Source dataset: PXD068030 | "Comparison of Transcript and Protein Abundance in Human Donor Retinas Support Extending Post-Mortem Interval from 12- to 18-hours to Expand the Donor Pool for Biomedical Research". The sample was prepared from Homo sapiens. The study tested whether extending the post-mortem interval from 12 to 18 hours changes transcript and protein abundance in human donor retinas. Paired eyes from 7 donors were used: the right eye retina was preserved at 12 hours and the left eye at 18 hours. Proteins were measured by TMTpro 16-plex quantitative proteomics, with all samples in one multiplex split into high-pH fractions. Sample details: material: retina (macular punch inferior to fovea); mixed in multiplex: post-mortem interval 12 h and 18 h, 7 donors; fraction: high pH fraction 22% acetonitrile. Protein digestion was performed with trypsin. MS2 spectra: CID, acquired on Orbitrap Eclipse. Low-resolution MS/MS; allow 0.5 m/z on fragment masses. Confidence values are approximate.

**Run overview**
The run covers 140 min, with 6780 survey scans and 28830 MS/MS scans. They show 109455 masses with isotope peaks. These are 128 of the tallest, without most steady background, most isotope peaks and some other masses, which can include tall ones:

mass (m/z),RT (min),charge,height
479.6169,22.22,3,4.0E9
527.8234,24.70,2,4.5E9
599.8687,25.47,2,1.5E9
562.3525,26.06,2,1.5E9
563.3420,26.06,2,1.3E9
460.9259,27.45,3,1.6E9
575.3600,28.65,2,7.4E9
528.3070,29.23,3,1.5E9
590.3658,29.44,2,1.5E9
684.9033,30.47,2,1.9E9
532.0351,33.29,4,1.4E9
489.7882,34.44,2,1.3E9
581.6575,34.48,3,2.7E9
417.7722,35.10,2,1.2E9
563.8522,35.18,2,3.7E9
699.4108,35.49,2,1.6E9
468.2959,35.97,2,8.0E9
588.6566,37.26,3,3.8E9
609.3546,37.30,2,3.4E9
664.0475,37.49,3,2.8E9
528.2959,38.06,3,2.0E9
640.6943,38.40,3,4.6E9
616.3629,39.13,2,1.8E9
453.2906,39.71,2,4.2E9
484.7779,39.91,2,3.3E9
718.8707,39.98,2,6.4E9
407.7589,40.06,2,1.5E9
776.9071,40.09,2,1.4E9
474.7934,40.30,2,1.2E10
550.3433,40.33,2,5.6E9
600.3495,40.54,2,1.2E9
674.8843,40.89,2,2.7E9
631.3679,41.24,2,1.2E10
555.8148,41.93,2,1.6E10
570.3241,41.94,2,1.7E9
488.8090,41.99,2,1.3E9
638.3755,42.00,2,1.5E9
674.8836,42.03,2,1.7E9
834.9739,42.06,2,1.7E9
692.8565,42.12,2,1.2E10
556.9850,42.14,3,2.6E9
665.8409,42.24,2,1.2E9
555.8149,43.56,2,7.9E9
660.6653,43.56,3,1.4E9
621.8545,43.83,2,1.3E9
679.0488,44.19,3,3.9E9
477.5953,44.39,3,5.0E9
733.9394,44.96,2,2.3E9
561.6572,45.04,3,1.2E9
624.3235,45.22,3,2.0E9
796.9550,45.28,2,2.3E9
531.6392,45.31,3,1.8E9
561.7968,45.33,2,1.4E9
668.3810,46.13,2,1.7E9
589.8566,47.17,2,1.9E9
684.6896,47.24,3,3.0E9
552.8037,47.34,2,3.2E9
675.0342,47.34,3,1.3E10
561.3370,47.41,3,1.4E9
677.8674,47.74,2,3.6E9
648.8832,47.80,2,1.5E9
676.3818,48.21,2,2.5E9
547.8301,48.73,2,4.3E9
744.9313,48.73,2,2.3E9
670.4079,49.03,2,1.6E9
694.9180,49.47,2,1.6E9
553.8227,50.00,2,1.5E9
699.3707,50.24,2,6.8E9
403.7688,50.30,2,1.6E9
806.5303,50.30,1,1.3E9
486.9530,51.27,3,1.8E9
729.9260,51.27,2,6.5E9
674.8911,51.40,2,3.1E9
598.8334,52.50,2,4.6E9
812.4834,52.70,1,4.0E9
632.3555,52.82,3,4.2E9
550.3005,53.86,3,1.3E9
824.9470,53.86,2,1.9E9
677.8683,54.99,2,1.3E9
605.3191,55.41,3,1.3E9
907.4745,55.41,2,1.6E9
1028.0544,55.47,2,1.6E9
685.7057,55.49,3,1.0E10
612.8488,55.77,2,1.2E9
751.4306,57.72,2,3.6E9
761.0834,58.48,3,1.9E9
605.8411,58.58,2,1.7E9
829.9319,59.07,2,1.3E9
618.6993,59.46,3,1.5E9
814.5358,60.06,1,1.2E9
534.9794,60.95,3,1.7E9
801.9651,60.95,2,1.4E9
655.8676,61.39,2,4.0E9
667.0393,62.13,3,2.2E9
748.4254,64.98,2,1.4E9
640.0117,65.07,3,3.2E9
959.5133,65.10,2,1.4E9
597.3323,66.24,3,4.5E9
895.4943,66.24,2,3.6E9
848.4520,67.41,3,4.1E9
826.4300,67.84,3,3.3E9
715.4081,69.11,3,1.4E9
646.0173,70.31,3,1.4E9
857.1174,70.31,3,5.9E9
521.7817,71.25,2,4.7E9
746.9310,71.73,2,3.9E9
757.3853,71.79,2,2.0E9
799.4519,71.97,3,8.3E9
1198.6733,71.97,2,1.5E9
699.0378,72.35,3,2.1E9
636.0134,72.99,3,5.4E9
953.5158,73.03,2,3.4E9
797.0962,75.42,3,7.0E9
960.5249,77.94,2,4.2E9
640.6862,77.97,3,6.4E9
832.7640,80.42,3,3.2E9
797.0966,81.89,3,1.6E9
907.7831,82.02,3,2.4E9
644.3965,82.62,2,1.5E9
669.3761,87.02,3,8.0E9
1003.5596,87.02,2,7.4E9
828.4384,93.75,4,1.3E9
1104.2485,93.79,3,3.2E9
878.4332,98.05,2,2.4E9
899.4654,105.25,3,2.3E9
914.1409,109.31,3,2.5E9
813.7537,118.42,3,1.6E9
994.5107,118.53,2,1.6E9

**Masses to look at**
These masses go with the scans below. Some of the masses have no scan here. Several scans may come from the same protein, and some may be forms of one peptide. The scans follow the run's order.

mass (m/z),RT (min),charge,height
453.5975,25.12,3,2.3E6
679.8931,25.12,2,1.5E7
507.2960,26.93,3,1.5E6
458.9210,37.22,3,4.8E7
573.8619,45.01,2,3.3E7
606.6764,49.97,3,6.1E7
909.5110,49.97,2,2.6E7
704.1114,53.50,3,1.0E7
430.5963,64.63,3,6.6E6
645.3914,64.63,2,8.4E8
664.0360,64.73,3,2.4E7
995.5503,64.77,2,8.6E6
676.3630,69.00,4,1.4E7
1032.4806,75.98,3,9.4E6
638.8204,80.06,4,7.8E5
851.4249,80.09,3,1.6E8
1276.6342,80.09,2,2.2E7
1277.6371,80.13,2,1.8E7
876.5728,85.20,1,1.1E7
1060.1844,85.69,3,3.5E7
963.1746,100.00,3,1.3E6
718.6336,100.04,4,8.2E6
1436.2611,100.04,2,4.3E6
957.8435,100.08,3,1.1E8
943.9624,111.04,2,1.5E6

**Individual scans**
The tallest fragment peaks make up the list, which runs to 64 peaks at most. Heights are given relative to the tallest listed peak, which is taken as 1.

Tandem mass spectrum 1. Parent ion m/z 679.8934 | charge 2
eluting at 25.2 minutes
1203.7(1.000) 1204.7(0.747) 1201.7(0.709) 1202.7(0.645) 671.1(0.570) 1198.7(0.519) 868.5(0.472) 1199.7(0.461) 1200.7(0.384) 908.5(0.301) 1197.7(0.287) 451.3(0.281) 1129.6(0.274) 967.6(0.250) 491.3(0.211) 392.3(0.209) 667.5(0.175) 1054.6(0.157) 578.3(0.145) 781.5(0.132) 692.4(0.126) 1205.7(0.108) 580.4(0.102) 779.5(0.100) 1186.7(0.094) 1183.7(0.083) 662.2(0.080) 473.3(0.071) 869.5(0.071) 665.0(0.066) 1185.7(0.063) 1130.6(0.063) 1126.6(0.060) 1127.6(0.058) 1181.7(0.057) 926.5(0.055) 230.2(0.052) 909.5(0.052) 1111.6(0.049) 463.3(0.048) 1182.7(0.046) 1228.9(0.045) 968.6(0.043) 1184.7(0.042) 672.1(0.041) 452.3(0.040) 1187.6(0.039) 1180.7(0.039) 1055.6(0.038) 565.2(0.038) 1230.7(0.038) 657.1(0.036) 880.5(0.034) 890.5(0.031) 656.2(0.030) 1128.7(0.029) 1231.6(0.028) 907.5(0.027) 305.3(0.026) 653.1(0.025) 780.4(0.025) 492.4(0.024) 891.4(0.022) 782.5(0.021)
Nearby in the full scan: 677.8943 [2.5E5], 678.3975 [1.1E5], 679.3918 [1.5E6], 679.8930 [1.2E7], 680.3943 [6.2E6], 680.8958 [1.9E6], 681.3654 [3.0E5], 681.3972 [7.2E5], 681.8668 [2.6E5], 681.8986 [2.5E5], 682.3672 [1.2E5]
Identified fragments:
451.3 y_1 +K[TMTpro]
667.5 y_3 +TD
781.5 y_4 +N
868.5 y_5 +S
967.6 y_6 +V
392.3 b_1 +[TMTpro]-S
491.3 b_2 +V
578.3 b_3 +S
692.4 b_4 +N
908.5 b_6 +TD
473.3 b_2-18
890.5 b_6-18
463.3 a_2
880.5 a_6
671.1 prec-18(2+)
452.3 y_1+i
492.4 b_2+i
782.5 y_4+i
869.5 y_5+i
909.5 b_6+i
968.6 y_6+i
Top candidate: [TMTpro]-SVSNTDK[TMTpro]
Confidence: 98%
Protein: Putative PWWP domain-containing DNA repair factor 4 (PWWP4, A0A494C071)

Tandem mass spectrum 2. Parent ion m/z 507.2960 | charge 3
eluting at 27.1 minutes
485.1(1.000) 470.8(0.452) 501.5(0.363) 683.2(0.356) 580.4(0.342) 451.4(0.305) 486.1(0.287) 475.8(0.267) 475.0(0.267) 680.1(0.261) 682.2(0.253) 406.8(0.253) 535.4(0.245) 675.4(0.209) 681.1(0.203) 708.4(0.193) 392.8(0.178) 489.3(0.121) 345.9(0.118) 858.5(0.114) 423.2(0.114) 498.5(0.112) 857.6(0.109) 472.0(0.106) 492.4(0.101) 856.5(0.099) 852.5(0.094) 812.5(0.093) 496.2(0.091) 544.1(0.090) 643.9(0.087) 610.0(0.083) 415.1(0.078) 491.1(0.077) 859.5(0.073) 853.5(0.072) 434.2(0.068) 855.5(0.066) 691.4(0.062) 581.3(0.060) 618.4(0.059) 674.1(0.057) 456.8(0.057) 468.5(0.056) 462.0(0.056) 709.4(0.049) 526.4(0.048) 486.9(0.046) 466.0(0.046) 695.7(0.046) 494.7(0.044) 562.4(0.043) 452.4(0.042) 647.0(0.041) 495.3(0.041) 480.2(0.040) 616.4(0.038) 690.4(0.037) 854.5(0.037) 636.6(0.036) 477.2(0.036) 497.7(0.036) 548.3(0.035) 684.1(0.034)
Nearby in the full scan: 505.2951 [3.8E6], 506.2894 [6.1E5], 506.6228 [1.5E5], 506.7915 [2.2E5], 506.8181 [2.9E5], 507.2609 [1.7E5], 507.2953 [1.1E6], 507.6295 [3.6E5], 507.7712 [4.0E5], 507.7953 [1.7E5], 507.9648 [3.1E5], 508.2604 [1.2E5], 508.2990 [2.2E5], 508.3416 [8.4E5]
Identified fragments:
451.4 y_1 +K[TMTpro]
580.4 y_2 +E
708.4 y_3 +Q
423.2 y_4(2+) +H
544.1 y_7(2+) +ALG
434.2 b_1 +[TMTpro]-E
618.4 b_3 +AL
675.4 b_4 +G
812.5 b_5 +H
406.8 b_5(2+)
470.8 b_6(2+) +Q
562.4 y_2-18
690.4 y_3-18
501.5 prec-18(3+)
452.4 y_1+i
581.3 y_2+i
709.4 y_3+i
Top candidate: [TMTpro]-EALGHQEK[TMTpro]
Confidence: 99%
Protein: mRNA export factor GLE1 (GLE1, Q53GS7)

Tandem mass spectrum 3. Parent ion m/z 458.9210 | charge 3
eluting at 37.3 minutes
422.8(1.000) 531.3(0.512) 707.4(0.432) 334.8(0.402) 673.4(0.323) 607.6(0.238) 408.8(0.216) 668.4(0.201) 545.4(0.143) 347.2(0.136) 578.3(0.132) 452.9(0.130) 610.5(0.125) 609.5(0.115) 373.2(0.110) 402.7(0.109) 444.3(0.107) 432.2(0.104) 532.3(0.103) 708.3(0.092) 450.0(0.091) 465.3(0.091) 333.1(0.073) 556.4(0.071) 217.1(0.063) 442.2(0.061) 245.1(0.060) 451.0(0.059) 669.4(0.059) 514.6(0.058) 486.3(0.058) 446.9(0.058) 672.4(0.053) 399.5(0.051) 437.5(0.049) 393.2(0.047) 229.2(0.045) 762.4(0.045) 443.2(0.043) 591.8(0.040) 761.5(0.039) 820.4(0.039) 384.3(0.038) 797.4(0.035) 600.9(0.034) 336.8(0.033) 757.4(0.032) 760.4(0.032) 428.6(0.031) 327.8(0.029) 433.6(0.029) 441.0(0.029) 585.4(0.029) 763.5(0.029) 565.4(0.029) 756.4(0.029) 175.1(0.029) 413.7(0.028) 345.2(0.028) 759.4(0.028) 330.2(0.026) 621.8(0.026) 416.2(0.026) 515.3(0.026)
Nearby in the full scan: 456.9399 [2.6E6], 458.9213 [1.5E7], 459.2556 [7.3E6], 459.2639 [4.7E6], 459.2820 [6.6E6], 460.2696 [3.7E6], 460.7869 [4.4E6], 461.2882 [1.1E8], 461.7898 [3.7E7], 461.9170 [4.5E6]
Identified fragments:
175.1 y_1 +R
347.2 y_3 +TA
531.3 y_5 +AL
668.4 y_6 +H
334.8 y_6(2+)
797.4 y_7 +E
465.3 b_1 +[TMTpro]-C[Carbamidomethyl]
578.3 b_2 +L
707.4 b_3 +E
422.8 b_4(2+) +H
565.4 b_7(2+) +ALT
600.9 b_8(2+) +A
330.2 y_3-17
452.9 prec-18(3+)
532.3 y_5+i
669.4 y_6+i
708.3 b_3+i
Top candidate: [TMTpro]-C[Carbamidomethyl]LEHALTAR
Confidence: 99%
Protein: Retinol dehydrogenase 5 (RDH5, Q92781)

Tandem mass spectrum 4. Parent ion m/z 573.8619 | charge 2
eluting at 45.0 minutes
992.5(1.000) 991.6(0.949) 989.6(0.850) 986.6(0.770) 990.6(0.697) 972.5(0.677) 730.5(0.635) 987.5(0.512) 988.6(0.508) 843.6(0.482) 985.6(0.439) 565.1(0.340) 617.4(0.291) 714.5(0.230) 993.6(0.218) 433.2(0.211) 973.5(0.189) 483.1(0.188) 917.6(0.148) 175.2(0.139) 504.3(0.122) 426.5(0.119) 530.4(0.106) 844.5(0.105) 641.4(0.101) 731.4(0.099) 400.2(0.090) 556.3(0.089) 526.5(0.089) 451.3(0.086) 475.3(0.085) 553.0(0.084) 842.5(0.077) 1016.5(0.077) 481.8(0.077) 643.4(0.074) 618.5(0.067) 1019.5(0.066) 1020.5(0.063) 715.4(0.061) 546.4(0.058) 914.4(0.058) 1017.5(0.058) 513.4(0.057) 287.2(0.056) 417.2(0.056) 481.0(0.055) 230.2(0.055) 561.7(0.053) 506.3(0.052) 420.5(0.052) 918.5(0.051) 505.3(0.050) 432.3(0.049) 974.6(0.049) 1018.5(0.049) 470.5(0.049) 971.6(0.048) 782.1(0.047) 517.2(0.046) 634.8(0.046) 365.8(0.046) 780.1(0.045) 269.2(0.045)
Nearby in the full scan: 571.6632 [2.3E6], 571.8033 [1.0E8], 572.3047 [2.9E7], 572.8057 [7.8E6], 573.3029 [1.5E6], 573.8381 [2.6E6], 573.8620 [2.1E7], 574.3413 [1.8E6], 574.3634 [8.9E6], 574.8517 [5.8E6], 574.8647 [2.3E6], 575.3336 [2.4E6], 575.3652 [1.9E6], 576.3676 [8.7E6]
Identified fragments:
175.2 y_1 +R
417.2 y_3 +IE
530.4 y_4 +L
643.4 y_5 +L
714.5 y_6 +A
433.2 b_1 +[TMTpro]-Q
504.3 b_2 +A
617.4 b_3 +L
730.5 b_4 +L
843.6 b_5 +I
972.5 b_6 +E
287.2 y_2-17
400.2 y_3-17
513.4 y_4-17
565.1 prec-18(2+)
505.3 b_2+i
618.5 b_3+i
715.4 y_6+i
731.4 b_4+i
844.5 b_5+i
973.5 b_6+i
Top candidate: [TMTpro]-QALLIER
Confidence: 98%
Protein: Acidic fibroblast growth factor intracellular-binding protein (FIBP, O43427)

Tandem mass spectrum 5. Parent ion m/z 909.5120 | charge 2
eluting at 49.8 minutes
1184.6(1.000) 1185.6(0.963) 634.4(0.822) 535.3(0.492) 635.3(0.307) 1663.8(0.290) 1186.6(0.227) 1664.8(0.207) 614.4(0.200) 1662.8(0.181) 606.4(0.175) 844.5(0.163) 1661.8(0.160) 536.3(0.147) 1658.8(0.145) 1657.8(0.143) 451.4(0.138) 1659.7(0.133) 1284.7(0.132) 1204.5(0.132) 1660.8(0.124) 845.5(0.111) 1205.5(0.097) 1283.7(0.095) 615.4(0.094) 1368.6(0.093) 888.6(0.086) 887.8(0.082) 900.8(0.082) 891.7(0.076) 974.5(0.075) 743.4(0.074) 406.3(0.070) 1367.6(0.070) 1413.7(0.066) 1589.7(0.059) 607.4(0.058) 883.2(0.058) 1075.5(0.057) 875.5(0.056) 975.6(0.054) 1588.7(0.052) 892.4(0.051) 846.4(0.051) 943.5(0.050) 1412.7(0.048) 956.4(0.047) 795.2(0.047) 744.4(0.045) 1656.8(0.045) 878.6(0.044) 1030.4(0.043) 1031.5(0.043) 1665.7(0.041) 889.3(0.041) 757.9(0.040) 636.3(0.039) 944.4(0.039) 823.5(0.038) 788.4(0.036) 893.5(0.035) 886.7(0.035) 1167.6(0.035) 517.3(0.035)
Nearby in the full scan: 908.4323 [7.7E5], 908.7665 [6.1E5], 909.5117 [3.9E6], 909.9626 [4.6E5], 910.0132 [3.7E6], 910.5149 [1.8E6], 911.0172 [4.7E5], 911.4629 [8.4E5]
Identified fragments:
451.4 y_1 +K[TMTpro]
614.4 y_2 +Y
743.4 y_3 +E
844.5 y_4 +T
943.5 y_5 +V
1184.6 y_8 +PGS
1283.7 y_9 +V
1412.7 y_10 +E
406.3 b_1 +[TMTpro]-T
535.3 b_2 +E
634.4 b_3 +V
788.4 b_5 +PG
875.5 b_6 +S
974.5 b_7 +V
1075.5 b_8 +T
1204.5 b_9 +E
1367.6 b_10 +Y
1167.6 y_8-17
517.3 b_2-18
956.4 b_7-18
606.4 a_3
900.8 prec-18(2+)
536.3 b_2+i
615.4 y_2+i
635.3 b_3+i
744.4 y_3+i
845.5 y_4+i
975.6 b_7+i
1205.5 b_9+i
Top candidate: [TMTpro]-TEVPGSVTEYK[TMTpro]
Confidence: 99%
Protein: Mannose-6-phosphate isomerase (MPI, P34949)

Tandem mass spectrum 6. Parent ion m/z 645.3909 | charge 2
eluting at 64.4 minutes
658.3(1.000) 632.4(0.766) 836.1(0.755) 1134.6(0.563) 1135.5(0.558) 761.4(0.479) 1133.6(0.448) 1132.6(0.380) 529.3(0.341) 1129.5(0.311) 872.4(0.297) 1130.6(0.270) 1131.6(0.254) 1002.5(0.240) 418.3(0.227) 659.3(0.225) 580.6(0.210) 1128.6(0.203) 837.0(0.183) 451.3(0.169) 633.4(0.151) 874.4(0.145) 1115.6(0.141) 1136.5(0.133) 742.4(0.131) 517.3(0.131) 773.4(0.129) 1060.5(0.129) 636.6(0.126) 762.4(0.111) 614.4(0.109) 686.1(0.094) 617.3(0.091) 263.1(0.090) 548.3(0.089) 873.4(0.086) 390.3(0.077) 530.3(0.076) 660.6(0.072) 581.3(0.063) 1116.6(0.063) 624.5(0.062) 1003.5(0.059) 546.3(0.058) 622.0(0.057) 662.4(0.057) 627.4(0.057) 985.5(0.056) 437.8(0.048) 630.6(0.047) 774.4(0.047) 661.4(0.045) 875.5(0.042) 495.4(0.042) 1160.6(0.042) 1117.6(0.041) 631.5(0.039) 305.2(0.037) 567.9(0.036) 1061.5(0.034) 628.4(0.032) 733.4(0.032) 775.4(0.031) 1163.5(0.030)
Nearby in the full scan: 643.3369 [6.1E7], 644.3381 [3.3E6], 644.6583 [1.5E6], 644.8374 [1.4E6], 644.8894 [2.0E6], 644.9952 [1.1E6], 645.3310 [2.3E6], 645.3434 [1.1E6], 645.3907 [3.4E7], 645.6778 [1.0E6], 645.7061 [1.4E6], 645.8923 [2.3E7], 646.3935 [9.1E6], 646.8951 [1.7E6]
Identified fragments:
529.3 y_4
658.3 y_5 +E
773.4 y_6 +D
872.4 y_7 +V
418.3 b_1 +[TMTpro]-L
517.3 b_2 +V
632.4 b_3 +D
761.4 b_4 +E
874.4 b_5 +L
1002.5 b_6 +Q
1115.6 b_7 +L
614.4 b_3-18
985.5 b_6-17
390.3 a_1
733.4 a_4
636.6 prec-18(2+)
530.3 y_4+i
633.4 b_3+i
659.3 y_5+i
762.4 b_4+i
774.4 y_6+i
873.4 y_7+i
875.5 b_5+i
1003.5 b_6+i
1116.6 b_7+i
Top candidate: [TMTpro]-LVDELQLR
Confidence: 99%
Protein: Rod outer segment membrane protein 1 (ROM1, Q03395)

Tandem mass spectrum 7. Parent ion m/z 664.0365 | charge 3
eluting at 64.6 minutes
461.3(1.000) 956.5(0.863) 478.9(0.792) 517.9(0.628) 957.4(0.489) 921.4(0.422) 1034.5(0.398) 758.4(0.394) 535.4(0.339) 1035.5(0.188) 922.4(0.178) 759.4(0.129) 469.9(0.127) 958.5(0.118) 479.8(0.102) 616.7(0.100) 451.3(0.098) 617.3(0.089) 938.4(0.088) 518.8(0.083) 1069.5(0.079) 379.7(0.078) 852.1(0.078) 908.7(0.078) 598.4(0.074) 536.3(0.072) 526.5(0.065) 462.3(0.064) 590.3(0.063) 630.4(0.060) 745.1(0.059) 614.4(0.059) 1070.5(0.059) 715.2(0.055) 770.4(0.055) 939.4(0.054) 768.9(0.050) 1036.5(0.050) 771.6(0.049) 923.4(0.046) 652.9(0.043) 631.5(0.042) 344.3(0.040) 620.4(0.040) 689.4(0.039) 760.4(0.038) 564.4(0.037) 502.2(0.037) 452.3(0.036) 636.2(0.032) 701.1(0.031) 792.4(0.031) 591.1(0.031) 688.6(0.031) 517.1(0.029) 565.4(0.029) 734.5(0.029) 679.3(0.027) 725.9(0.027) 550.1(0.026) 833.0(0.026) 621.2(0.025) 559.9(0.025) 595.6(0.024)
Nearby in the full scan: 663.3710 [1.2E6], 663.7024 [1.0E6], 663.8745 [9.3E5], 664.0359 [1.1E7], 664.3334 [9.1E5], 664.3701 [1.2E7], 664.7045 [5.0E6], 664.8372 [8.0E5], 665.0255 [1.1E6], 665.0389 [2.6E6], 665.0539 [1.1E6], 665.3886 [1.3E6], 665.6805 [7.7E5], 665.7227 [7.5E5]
Identified fragments:
502.2 y_4
630.4 y_5 +Q
956.5 y_8 +PTQ
478.9 y_8(2+)
1069.5 y_9 +L
535.4 y_9(2+)
590.3 b_3 +[TMTpro]-VAD
921.4 b_6 +PAY
461.3 b_6(2+)
1034.5 b_7 +L
517.9 b_7(2+)
938.4 y_8-18
469.9 y_8-18(2+)
616.7 y_10(2+) or b_9(2+)
758.4 y_6 or b_5
591.1 b_3+i
922.4 b_6+i
939.4 y_8-18+i
957.4 y_8+i
1035.5 b_7+i
1070.5 y_9+i
Top candidate: [TMTpro]-VADPAYLPTQQDVLR
Confidence: 99%
Protein: Guanine nucleotide-binding protein G(q) subunit alpha (GNAQ, P50148)

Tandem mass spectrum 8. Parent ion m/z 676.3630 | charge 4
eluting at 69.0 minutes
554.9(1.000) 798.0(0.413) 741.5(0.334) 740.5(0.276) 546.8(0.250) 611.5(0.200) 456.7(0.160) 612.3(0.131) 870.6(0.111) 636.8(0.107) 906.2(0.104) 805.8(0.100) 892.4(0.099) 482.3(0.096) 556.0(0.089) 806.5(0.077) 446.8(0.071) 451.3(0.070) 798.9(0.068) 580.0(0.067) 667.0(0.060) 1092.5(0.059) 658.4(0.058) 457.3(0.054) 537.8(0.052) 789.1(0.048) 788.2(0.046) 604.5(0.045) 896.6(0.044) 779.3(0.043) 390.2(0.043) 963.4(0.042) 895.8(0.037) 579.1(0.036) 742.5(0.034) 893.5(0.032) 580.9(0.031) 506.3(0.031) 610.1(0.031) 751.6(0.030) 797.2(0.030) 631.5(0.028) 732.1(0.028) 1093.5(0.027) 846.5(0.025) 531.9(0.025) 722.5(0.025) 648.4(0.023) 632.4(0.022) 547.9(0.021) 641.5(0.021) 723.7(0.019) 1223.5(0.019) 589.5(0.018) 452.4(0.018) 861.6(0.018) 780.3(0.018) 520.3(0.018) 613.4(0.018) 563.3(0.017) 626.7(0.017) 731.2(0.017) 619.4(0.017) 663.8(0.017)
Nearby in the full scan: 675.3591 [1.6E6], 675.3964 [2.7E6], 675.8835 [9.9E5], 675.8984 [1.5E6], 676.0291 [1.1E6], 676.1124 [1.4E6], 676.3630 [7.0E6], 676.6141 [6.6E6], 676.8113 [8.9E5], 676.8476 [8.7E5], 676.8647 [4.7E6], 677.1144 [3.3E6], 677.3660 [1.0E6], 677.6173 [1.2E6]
Identified fragments:
451.3 y_1 +K[TMTpro]
456.7 y_5(2+)
554.9 y_7(2+) +PV
611.5 y_8(2+) +L
740.5 y_10(2+) +EE
805.8 y_11(2+) +M
870.6 y_12(2+) +E
906.2 y_13(2+) +A
722.5 b_4
779.3 b_5 +G
892.4 b_6 +I
963.4 b_7 +A
482.3 b_7(2+)
1092.5 b_8 +E
546.8 b_8(2+)
1223.5 b_9 +M
741.5 b_11(2+) +EE
798.0 b_12(2+) +L
846.5 b_13(2+) +P
452.4 y_1+i
780.3 b_5+i
893.5 b_6+i
1093.5 b_8+i
Top candidate: [TMTpro]-SQDSGIAEMEELPVPHNIK[TMTpro]
Confidence: 99%
Protein: Phytanoyl-CoA hydroxylase-interacting protein-like (PHYHIPL, Q96FC7)

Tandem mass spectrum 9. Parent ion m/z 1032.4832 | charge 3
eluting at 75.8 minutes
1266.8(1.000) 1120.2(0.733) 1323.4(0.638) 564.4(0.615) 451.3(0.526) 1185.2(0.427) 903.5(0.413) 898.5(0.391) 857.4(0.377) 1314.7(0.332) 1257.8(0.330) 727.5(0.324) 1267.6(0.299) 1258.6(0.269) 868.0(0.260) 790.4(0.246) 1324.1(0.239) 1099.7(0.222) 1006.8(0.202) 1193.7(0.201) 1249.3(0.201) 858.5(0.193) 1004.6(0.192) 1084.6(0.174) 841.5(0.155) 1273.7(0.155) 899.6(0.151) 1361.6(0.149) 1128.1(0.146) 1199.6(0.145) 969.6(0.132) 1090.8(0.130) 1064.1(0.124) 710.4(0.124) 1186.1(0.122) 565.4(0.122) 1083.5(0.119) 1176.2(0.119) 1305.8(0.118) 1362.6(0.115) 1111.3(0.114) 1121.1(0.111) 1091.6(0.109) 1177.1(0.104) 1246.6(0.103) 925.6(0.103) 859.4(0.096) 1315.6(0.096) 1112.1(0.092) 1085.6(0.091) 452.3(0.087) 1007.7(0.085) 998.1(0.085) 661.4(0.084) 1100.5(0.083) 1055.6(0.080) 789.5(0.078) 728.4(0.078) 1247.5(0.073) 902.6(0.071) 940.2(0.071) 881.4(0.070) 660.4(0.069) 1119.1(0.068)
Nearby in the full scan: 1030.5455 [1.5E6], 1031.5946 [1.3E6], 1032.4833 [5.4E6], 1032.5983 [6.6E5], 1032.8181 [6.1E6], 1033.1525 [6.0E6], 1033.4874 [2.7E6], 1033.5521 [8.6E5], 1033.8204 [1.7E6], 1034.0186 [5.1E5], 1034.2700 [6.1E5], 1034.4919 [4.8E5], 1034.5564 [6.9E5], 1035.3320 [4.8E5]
Identified fragments:
451.3 y_1 +K[TMTpro]
564.4 y_2 +I
727.5 y_3 +Y
841.5 y_4 +N
898.5 y_5 +G
969.6 y_6 +A
1084.6 y_7 +D
1199.6 y_8 +D
868.0 y_13(2+)
925.6 y_14(2+) +D
1120.2 y_17(2+) +PEY
1193.7 y_18(2+) +F
1273.7 y_19(2+) +C[Carbamidomethyl]
710.4 b_6
857.4 b_7 +F
1083.5 b_9 +PE
1246.6 b_10 +Y
1361.6 b_11 +D
1064.1 b_18(2+)
1099.7 b_19(2+) +A
1128.1 b_20(2+) +G
1185.2 b_21(2+) +N
1266.8 b_22(2+) +Y
1323.4 b_23(2+) +I
881.4 y_5-17
1119.1 b_20-18(2+)
1006.8 b_17(2+) or y_15(2+)
452.3 y_1+i
565.4 y_2+i
728.4 y_3+i
858.5 b_7+i
899.6 y_5+i
1085.6 y_7+i
1247.5 b_10+i
Top candidate: VHLSIC[Carbamidomethyl]FPEYDGNNSYDDAGNYIK[TMTpro]
Confidence: 99%
Protein: Guanine nucleotide-binding protein G(t) subunit alpha-2 (GNAT2, P19087)

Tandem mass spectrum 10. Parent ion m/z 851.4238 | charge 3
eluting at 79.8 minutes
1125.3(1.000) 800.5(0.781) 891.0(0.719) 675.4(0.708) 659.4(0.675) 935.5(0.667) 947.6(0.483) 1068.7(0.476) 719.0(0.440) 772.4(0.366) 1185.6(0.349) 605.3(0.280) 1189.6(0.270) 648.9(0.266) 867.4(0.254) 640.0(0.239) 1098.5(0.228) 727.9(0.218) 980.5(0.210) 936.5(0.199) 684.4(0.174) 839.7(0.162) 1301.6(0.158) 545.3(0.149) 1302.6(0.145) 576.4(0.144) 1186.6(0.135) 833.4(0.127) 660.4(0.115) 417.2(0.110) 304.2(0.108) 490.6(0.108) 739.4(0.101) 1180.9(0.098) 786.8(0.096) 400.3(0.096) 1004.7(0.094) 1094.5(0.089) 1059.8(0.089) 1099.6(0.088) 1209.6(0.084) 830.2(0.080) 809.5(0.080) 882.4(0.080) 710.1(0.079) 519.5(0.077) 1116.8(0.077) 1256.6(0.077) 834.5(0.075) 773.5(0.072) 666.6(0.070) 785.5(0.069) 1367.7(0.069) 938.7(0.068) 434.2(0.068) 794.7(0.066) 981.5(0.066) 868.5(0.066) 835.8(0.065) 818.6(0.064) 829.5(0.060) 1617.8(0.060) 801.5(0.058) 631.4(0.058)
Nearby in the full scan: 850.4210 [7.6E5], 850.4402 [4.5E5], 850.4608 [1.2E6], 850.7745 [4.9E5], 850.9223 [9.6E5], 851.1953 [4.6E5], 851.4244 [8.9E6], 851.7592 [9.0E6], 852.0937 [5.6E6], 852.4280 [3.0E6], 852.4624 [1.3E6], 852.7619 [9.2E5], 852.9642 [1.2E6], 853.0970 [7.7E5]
Identified fragments:
304.2 y_2 +ER
417.2 y_3 +L
545.3 y_4 +Q
659.4 y_5 +N
772.4 y_6 +L
935.5 y_7 +Y
1098.5 y_8 +Y
1185.6 y_9 +S
1256.6 y_10 +A
786.8 y_13(2+) +NDS
576.4 b_3 +[TMTpro]-AAE
739.4 b_4 +Y
867.4 b_5 +Q
434.2 b_5(2+)
980.5 b_6 +L
1094.5 b_7 +N
1209.6 b_8 +D
605.3 b_8(2+)
648.9 b_9(2+) +S
1367.7 b_10 +A
684.4 b_10(2+)
727.9 b_11(2+) +S
1617.8 b_12 +Y
809.5 b_12(2+)
891.0 b_13(2+) +Y
947.6 b_14(2+) +L
1004.7 b_15(2+) +N
1068.7 b_16(2+) +Q
1125.3 b_17(2+) +L
1189.6 b_18(2+) +E
400.3 y_3-17
640.0 b_9-18(2+)
675.4 b_10-18(2+)
719.0 b_11-18(2+)
800.5 b_12-18(2+)
938.7 b_14-18(2+)
1059.8 b_16-18(2+)
660.4 y_5+i
773.5 y_6+i
868.5 b_5+i
936.5 y_7+i
981.5 b_6+i
1099.6 y_8+i
1186.6 y_9+i
Top candidate: [TMTpro]-AAEYQLNDSASYYLNQLER
Confidence: 99%
Protein: Guanine nucleotide-binding protein G(t) subunit alpha-2 (GNAT2, P19087)

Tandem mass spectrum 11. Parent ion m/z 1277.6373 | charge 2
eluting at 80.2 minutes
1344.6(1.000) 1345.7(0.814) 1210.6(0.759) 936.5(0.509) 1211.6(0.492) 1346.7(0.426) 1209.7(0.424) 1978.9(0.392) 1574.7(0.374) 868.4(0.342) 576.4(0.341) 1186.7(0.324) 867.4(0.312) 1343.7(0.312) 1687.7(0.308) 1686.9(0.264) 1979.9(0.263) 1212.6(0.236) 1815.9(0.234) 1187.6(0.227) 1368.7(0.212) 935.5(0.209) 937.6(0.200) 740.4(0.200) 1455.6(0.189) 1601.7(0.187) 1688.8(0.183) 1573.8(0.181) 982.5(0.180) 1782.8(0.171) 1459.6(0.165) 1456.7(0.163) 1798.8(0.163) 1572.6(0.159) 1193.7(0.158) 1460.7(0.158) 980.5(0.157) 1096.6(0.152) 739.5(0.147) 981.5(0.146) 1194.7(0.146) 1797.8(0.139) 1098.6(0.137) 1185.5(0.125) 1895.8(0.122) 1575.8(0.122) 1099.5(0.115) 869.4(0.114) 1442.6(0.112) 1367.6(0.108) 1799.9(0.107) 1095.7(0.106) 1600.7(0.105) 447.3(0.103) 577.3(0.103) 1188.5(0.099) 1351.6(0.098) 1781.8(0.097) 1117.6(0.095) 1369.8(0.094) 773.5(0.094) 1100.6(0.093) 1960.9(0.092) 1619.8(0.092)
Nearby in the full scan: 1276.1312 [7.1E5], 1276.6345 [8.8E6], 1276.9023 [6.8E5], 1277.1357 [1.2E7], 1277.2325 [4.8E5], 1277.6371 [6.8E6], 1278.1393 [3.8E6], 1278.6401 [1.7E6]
Identified fragments:
935.5 y_7
1098.6 y_8 +Y
1185.5 y_9 +S
1343.7 y_11 +SA
1573.8 y_13 +N[Deamidated]D
1686.9 y_14 +L
447.3 b_2 +[TMTpro]-AA
576.4 b_3 +E
739.5 b_4 +Y
867.4 b_5 +Q
980.5 b_6 +L
1095.7 b_7 +N[Deamidated]
1210.6 b_8 +D
1368.7 b_10 +SA
1455.6 b_11 +S
1781.8 b_13 +YY
1797.8 y_15-17
1960.9 y_16-17
1351.6 b_10-17
1600.7 b_12-18
1601.7 b_12-17
577.3 b_3+i
1099.5 y_8+i
1211.6 b_8+i
1369.8 b_10+i
1456.7 b_11+i
1687.7 y_14+i
1798.8 y_15-17+i
Top candidate: [TMTpro]-AAEYQLN[Deamidated]DSASYYLNQLER via the M+1 peak
Confidence: 75%
Not ruled out: [TMTpro]-AAEYQLNDSASYYLN[Deamidated]QLER via the M+1 peak (5%); none of these (20%)
Protein: Guanine nucleotide-binding protein G(t) subunit alpha-2 (GNAT2, P19087), if the peptide is right

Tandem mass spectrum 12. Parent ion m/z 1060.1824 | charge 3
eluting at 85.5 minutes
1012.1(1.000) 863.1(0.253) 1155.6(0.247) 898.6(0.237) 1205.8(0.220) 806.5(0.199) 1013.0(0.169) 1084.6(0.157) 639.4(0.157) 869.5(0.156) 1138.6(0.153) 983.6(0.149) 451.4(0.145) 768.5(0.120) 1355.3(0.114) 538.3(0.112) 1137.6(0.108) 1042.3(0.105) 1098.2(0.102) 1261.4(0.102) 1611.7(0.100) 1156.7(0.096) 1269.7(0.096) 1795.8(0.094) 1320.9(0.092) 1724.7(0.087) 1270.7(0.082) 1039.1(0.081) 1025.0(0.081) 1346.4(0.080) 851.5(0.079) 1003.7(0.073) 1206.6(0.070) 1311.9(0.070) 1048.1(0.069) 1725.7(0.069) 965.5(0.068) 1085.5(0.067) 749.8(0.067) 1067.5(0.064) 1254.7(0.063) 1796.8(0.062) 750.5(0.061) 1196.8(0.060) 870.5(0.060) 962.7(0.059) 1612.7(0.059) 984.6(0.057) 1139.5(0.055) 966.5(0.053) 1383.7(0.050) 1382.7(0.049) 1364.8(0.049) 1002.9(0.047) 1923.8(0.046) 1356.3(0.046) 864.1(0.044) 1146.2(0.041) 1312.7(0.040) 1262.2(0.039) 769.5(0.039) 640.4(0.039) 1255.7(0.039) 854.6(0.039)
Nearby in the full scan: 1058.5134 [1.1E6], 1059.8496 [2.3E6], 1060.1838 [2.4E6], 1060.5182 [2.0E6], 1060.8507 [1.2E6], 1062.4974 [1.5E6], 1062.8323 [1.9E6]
Identified fragments:
451.4 y_1 +K[TMTpro]
538.3 y_2 +S
639.4 y_3 +T
768.5 y_4 +E
869.5 y_5 +T
983.6 y_6 +N
1084.6 y_7 +T
1254.7 y_9 +VA
1382.7 y_10 +Q
1067.5 b_7
1269.7 b_9 +AM
1383.7 b_10 +N
749.8 b_11(2+) +D
1611.7 b_12 +I
806.5 b_12(2+)
1724.7 b_13 +L
863.1 b_13(2+)
1795.8 b_14 +A
1923.8 b_15 +Q
962.7 b_15(2+)
1012.1 b_16(2+) +V
1098.2 b_18(2+) +AT
1205.8 b_20(2+) +NT
1320.9 b_22(2+) +ET
750.5 y_4-18
965.5 y_6-18
1137.6 y_8-18
1364.8 y_10-18
1002.9 b_16-18(2+)
1146.2 b_19-18(2+)
1196.8 b_20-18(2+)
1261.4 b_21-18(2+)
1355.3 b_23-18(2+)
1138.6 b_8 or y_8-17
640.4 y_3+i
769.5 y_4+i
870.5 y_5+i
984.6 y_6+i
1085.5 y_7+i
1255.7 y_9+i
1270.7 b_9+i
1612.7 b_12+i
1725.7 b_13+i
1796.8 b_14+i
Top candidate: [TMTpro]-NDDDSSEAMNDILAQVATNTETSK[TMTpro] via the M+1 peak
Confidence: 90%
Protein: AP-1 complex subunit gamma-1 (AP1G1, O43747)

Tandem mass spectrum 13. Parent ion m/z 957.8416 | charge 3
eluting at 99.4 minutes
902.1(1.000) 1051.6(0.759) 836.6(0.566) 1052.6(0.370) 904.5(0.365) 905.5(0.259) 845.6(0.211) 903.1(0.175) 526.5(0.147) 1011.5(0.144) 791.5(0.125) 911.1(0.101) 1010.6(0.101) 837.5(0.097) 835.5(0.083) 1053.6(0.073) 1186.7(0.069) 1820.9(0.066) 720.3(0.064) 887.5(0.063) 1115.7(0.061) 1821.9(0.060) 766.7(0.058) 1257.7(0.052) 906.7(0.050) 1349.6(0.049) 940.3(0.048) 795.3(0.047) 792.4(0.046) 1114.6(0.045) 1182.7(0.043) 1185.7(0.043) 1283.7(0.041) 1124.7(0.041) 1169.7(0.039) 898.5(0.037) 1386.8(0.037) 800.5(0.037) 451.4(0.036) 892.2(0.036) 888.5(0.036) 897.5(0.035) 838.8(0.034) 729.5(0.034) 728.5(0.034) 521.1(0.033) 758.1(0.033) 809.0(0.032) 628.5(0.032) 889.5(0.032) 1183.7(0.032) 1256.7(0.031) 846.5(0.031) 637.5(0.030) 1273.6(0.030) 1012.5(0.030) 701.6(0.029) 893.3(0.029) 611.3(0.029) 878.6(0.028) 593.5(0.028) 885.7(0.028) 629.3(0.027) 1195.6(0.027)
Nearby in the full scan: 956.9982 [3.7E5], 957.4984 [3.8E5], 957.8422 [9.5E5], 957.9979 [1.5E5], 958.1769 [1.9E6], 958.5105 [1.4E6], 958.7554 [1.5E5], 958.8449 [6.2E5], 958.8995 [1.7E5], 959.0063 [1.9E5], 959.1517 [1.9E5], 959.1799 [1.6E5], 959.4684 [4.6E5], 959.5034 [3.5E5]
Identified fragments:
728.5 y_6
1051.6 y_9 +PPE
526.5 y_9(2+)
1182.7 y_10 +M
1283.7 y_11 +T
887.5 b_5
1273.6 b_9
766.7 b_11(2+) +EE
845.6 b_13(2+) +GT
1820.9 b_14 +M
911.1 b_14(2+)
1256.7 b_9-17
836.6 b_13-18(2+)
902.1 b_14-18(2+)
1169.7 b_19-18(2+)
888.5 b_5+i
1052.6 y_9+i
1183.7 y_10+i
1821.9 b_14+i
Top candidate: [TMTpro]-QLNNLADSIEEGTMPPELVEVIR
Confidence: 90%
Protein: Guanine nucleotide-binding protein G(t) subunit alpha-2 (GNAT2, P19087)

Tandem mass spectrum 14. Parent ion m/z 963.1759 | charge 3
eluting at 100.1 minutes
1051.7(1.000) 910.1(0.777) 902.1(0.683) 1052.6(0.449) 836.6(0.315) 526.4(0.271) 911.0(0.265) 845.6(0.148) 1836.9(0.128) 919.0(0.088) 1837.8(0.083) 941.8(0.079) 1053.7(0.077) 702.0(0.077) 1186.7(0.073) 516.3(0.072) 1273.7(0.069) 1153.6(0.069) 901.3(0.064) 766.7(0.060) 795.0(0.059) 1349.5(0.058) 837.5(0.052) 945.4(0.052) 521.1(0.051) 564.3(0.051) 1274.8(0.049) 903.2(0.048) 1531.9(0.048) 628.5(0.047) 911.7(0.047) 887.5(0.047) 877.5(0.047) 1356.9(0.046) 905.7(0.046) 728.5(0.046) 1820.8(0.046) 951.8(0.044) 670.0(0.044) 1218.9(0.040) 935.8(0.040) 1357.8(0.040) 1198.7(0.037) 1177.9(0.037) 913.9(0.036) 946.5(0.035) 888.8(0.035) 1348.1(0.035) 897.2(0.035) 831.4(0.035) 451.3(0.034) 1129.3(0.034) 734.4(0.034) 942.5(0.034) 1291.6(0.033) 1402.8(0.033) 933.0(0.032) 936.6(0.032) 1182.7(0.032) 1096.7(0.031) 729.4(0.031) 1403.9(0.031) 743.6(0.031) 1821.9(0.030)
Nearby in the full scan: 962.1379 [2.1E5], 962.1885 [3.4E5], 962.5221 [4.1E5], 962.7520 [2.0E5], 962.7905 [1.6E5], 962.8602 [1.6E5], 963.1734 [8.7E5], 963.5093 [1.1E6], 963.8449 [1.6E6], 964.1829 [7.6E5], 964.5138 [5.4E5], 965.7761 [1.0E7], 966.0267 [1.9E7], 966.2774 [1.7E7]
Against scan 13, this peptide measures about 16.00 Da heavier. Recurring here: that scan's b_5, b_9, b_11(2+), b_13(2+), y_6, y_9 and y_9(2+). Moved by the same mass, divided by the ion's charge: scan 13's b_14 to 1836.9, b_14(2+) to 919.0, y_10 to 1198.7.
Identified fragments:
516.3 y_4
728.5 y_6 +LV
1051.7 y_9 +PPE
526.4 y_9(2+)
1198.7 y_10 +M[Oxidation]
1356.9 y_12 +GT
743.6 y_13(2+) +E
887.5 b_5
1273.7 b_9
1402.8 b_10 +E
1531.9 b_11 +E
766.7 b_11(2+)
795.0 b_12(2+) +G
845.6 b_13(2+) +T
1836.9 b_14 +M[Oxidation]
919.0 b_14(2+)
1186.7 b_19(2+)
836.6 b_13-18(2+)
910.1 b_14-18(2+)
1052.6 y_9+i
1274.8 b_9+i
1357.8 y_12+i
1403.9 b_10+i
1837.8 b_14+i
Top candidate: [TMTpro]-QLNNLADSIEEGTM[Oxidation]PPELVEVIR
Confidence: 90%
Protein: Guanine nucleotide-binding protein G(t) subunit alpha-2 (GNAT2, P19087)

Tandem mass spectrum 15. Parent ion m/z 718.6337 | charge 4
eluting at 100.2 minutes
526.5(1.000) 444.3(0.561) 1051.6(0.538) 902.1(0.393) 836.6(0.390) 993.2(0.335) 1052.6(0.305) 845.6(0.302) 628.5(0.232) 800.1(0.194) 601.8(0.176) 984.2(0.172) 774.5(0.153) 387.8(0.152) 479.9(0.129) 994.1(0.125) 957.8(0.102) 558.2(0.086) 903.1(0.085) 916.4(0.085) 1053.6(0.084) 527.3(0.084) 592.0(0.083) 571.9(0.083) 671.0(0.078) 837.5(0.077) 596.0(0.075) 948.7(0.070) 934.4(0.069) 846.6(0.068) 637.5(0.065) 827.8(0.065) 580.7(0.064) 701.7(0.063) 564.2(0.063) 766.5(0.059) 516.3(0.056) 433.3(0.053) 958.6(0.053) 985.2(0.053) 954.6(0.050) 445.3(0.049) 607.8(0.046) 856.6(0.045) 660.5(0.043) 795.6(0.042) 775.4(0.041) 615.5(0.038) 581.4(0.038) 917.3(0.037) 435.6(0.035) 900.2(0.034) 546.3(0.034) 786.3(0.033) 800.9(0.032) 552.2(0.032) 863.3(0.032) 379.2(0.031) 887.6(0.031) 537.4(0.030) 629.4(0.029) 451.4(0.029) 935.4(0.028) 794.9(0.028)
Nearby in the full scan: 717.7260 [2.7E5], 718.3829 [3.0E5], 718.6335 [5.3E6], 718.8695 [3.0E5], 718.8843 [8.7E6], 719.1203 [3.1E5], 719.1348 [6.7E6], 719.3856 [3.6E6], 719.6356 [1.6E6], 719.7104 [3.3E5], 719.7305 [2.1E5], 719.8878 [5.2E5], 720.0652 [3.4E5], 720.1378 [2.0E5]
Same neutral mass as scan 13, in a different charge state. Shared peaks include that scan's b_5, b_13(2+), y_9 and y_9(2+).
Identified fragments:
516.3 y_4
615.5 y_5 +V
954.6 y_8 +PEL
1051.6 y_9 +P
526.5 y_9(2+)
592.0 y_10(2+) +M
671.0 y_12(2+) +GT
800.1 y_14(2+) +EE
856.6 y_15(2+) +I
900.2 y_16(2+) +S
957.8 y_17(2+) +D
993.2 y_18(2+) +A
433.3 b_1 +[TMTpro]-Q
546.3 b_2 +L
660.5 b_3 +N
774.5 b_4 +N
887.6 b_5 +L
444.3 b_5(2+)
479.9 b_6(2+) +A
845.6 b_13(2+)
984.2 y_18-18(2+)
836.6 b_13-18(2+)
902.1 b_14-18(2+)
775.4 b_4+i
1052.6 y_9+i
Top candidate: [TMTpro]-QLNNLADSIEEGTMPPELVEVIR
Confidence: 99%
Protein: Guanine nucleotide-binding protein G(t) subunit alpha-2 (GNAT2, P19087)

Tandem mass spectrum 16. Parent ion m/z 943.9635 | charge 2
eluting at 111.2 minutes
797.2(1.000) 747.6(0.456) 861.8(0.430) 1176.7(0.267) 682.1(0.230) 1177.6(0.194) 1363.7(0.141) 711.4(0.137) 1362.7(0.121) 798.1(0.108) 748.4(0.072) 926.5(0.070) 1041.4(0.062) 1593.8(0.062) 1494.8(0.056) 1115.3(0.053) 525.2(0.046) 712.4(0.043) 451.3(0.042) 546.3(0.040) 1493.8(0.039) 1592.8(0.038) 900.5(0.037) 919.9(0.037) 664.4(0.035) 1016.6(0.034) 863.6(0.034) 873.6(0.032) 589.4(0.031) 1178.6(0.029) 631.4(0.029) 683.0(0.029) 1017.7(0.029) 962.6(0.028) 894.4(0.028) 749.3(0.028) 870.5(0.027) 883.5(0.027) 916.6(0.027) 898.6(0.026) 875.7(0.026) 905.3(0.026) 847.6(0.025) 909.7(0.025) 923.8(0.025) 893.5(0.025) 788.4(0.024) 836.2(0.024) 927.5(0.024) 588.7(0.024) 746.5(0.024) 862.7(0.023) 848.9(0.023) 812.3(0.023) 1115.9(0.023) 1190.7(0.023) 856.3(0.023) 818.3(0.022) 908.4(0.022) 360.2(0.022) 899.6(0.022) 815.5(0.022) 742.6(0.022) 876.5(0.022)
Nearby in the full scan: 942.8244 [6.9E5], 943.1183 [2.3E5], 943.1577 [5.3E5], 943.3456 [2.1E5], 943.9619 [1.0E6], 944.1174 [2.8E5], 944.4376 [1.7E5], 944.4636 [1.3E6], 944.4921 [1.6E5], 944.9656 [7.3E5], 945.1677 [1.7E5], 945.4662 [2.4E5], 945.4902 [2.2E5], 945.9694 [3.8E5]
Identified fragments:
525.2 y_4
711.4 y_5 +W
631.4 b_3 +[TMTpro]-NVL
746.5 b_4 +D
962.6 b_6 +SE
1176.7 b_8 +DV
1362.7 b_9 +W
1493.8 b_10 +M
1592.8 b_11 +V
815.5 b_5-18
712.4 y_5+i
1177.6 b_8+i
Top candidate: [TMTpro]-NVLDSEDVWMVEF
Confidence: 90%
Protein: Protein disulfide-isomerase A6 (PDIA6, Q15084)

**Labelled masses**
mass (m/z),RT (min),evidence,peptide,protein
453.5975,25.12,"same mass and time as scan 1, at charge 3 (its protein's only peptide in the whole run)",[TMTpro]-SVSNTDK[TMTpro],PWWP4 (rests on one peptide)
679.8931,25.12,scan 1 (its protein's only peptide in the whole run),[TMTpro]-SVSNTDK[TMTpro],PWWP4 (rests on one peptide)
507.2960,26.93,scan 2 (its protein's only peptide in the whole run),[TMTpro]-EALGHQEK[TMTpro],GLE1 (rests on one peptide)
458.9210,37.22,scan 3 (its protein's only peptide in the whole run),[TMTpro]-C[Carbamidomethyl]LEHALTAR,RDH5 (rests on one peptide)
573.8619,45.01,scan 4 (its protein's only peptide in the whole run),[TMTpro]-QALLIER,FIBP (rests on one peptide)
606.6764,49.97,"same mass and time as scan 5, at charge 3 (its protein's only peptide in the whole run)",[TMTpro]-TEVPGSVTEYK[TMTpro],MPI (rests on one peptide)
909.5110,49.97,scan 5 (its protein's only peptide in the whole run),[TMTpro]-TEVPGSVTEYK[TMTpro],MPI (rests on one peptide)
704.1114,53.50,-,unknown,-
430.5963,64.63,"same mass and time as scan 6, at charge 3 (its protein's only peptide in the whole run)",[TMTpro]-LVDELQLR,ROM1 (rests on one peptide)
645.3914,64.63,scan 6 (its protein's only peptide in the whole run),[TMTpro]-LVDELQLR,ROM1 (rests on one peptide)
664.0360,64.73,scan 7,[TMTpro]-VADPAYLPTQQDVLR,GNAQ
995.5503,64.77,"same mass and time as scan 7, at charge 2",[TMTpro]-VADPAYLPTQQDVLR,GNAQ
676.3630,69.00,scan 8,[TMTpro]-SQDSGIAEMEELPVPHNIK[TMTpro],PHYHIPL
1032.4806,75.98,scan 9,VHLSIC[Carbamidomethyl]FPEYDGNNSYDDAGNYIK[TMTpro],GNAT2
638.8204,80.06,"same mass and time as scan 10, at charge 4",[TMTpro]-AAEYQLNDSASYYLNQLER,GNAT2
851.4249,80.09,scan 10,[TMTpro]-AAEYQLNDSASYYLNQLER,GNAT2
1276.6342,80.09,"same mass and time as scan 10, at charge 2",[TMTpro]-AAEYQLNDSASYYLNQLER,GNAT2
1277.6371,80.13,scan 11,[TMTpro]-AAEYQLN[Deamidated]DSASYYLNQLER via the M+1 peak (uncertain),"GNAT2, if the peptide is right"
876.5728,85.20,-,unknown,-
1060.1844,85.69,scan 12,[TMTpro]-NDDDSSEAMNDILAQVATNTETSK[TMTpro] via the M+1 peak,AP1G1
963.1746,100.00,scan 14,[TMTpro]-QLNNLADSIEEGTM[Oxidation]PPELVEVIR,GNAT2
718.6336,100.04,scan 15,[TMTpro]-QLNNLADSIEEGTMPPELVEVIR,GNAT2
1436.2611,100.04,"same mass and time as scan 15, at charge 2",[TMTpro]-QLNNLADSIEEGTMPPELVEVIR,GNAT2
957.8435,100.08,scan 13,[TMTpro]-QLNNLADSIEEGTMPPELVEVIR,GNAT2
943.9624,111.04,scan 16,[TMTpro]-NVLDSEDVWMVEF,PDIA6

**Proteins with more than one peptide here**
- Scans 9, 10, 13, 14 and 15: 3 peptides of Guanine nucleotide-binding protein G(t) subunit alpha-2 (GNAT2, P19087). These scans cover residues 106-128, 143-161 and 281-304 of its 354 residues. Scan 11 may belong here too.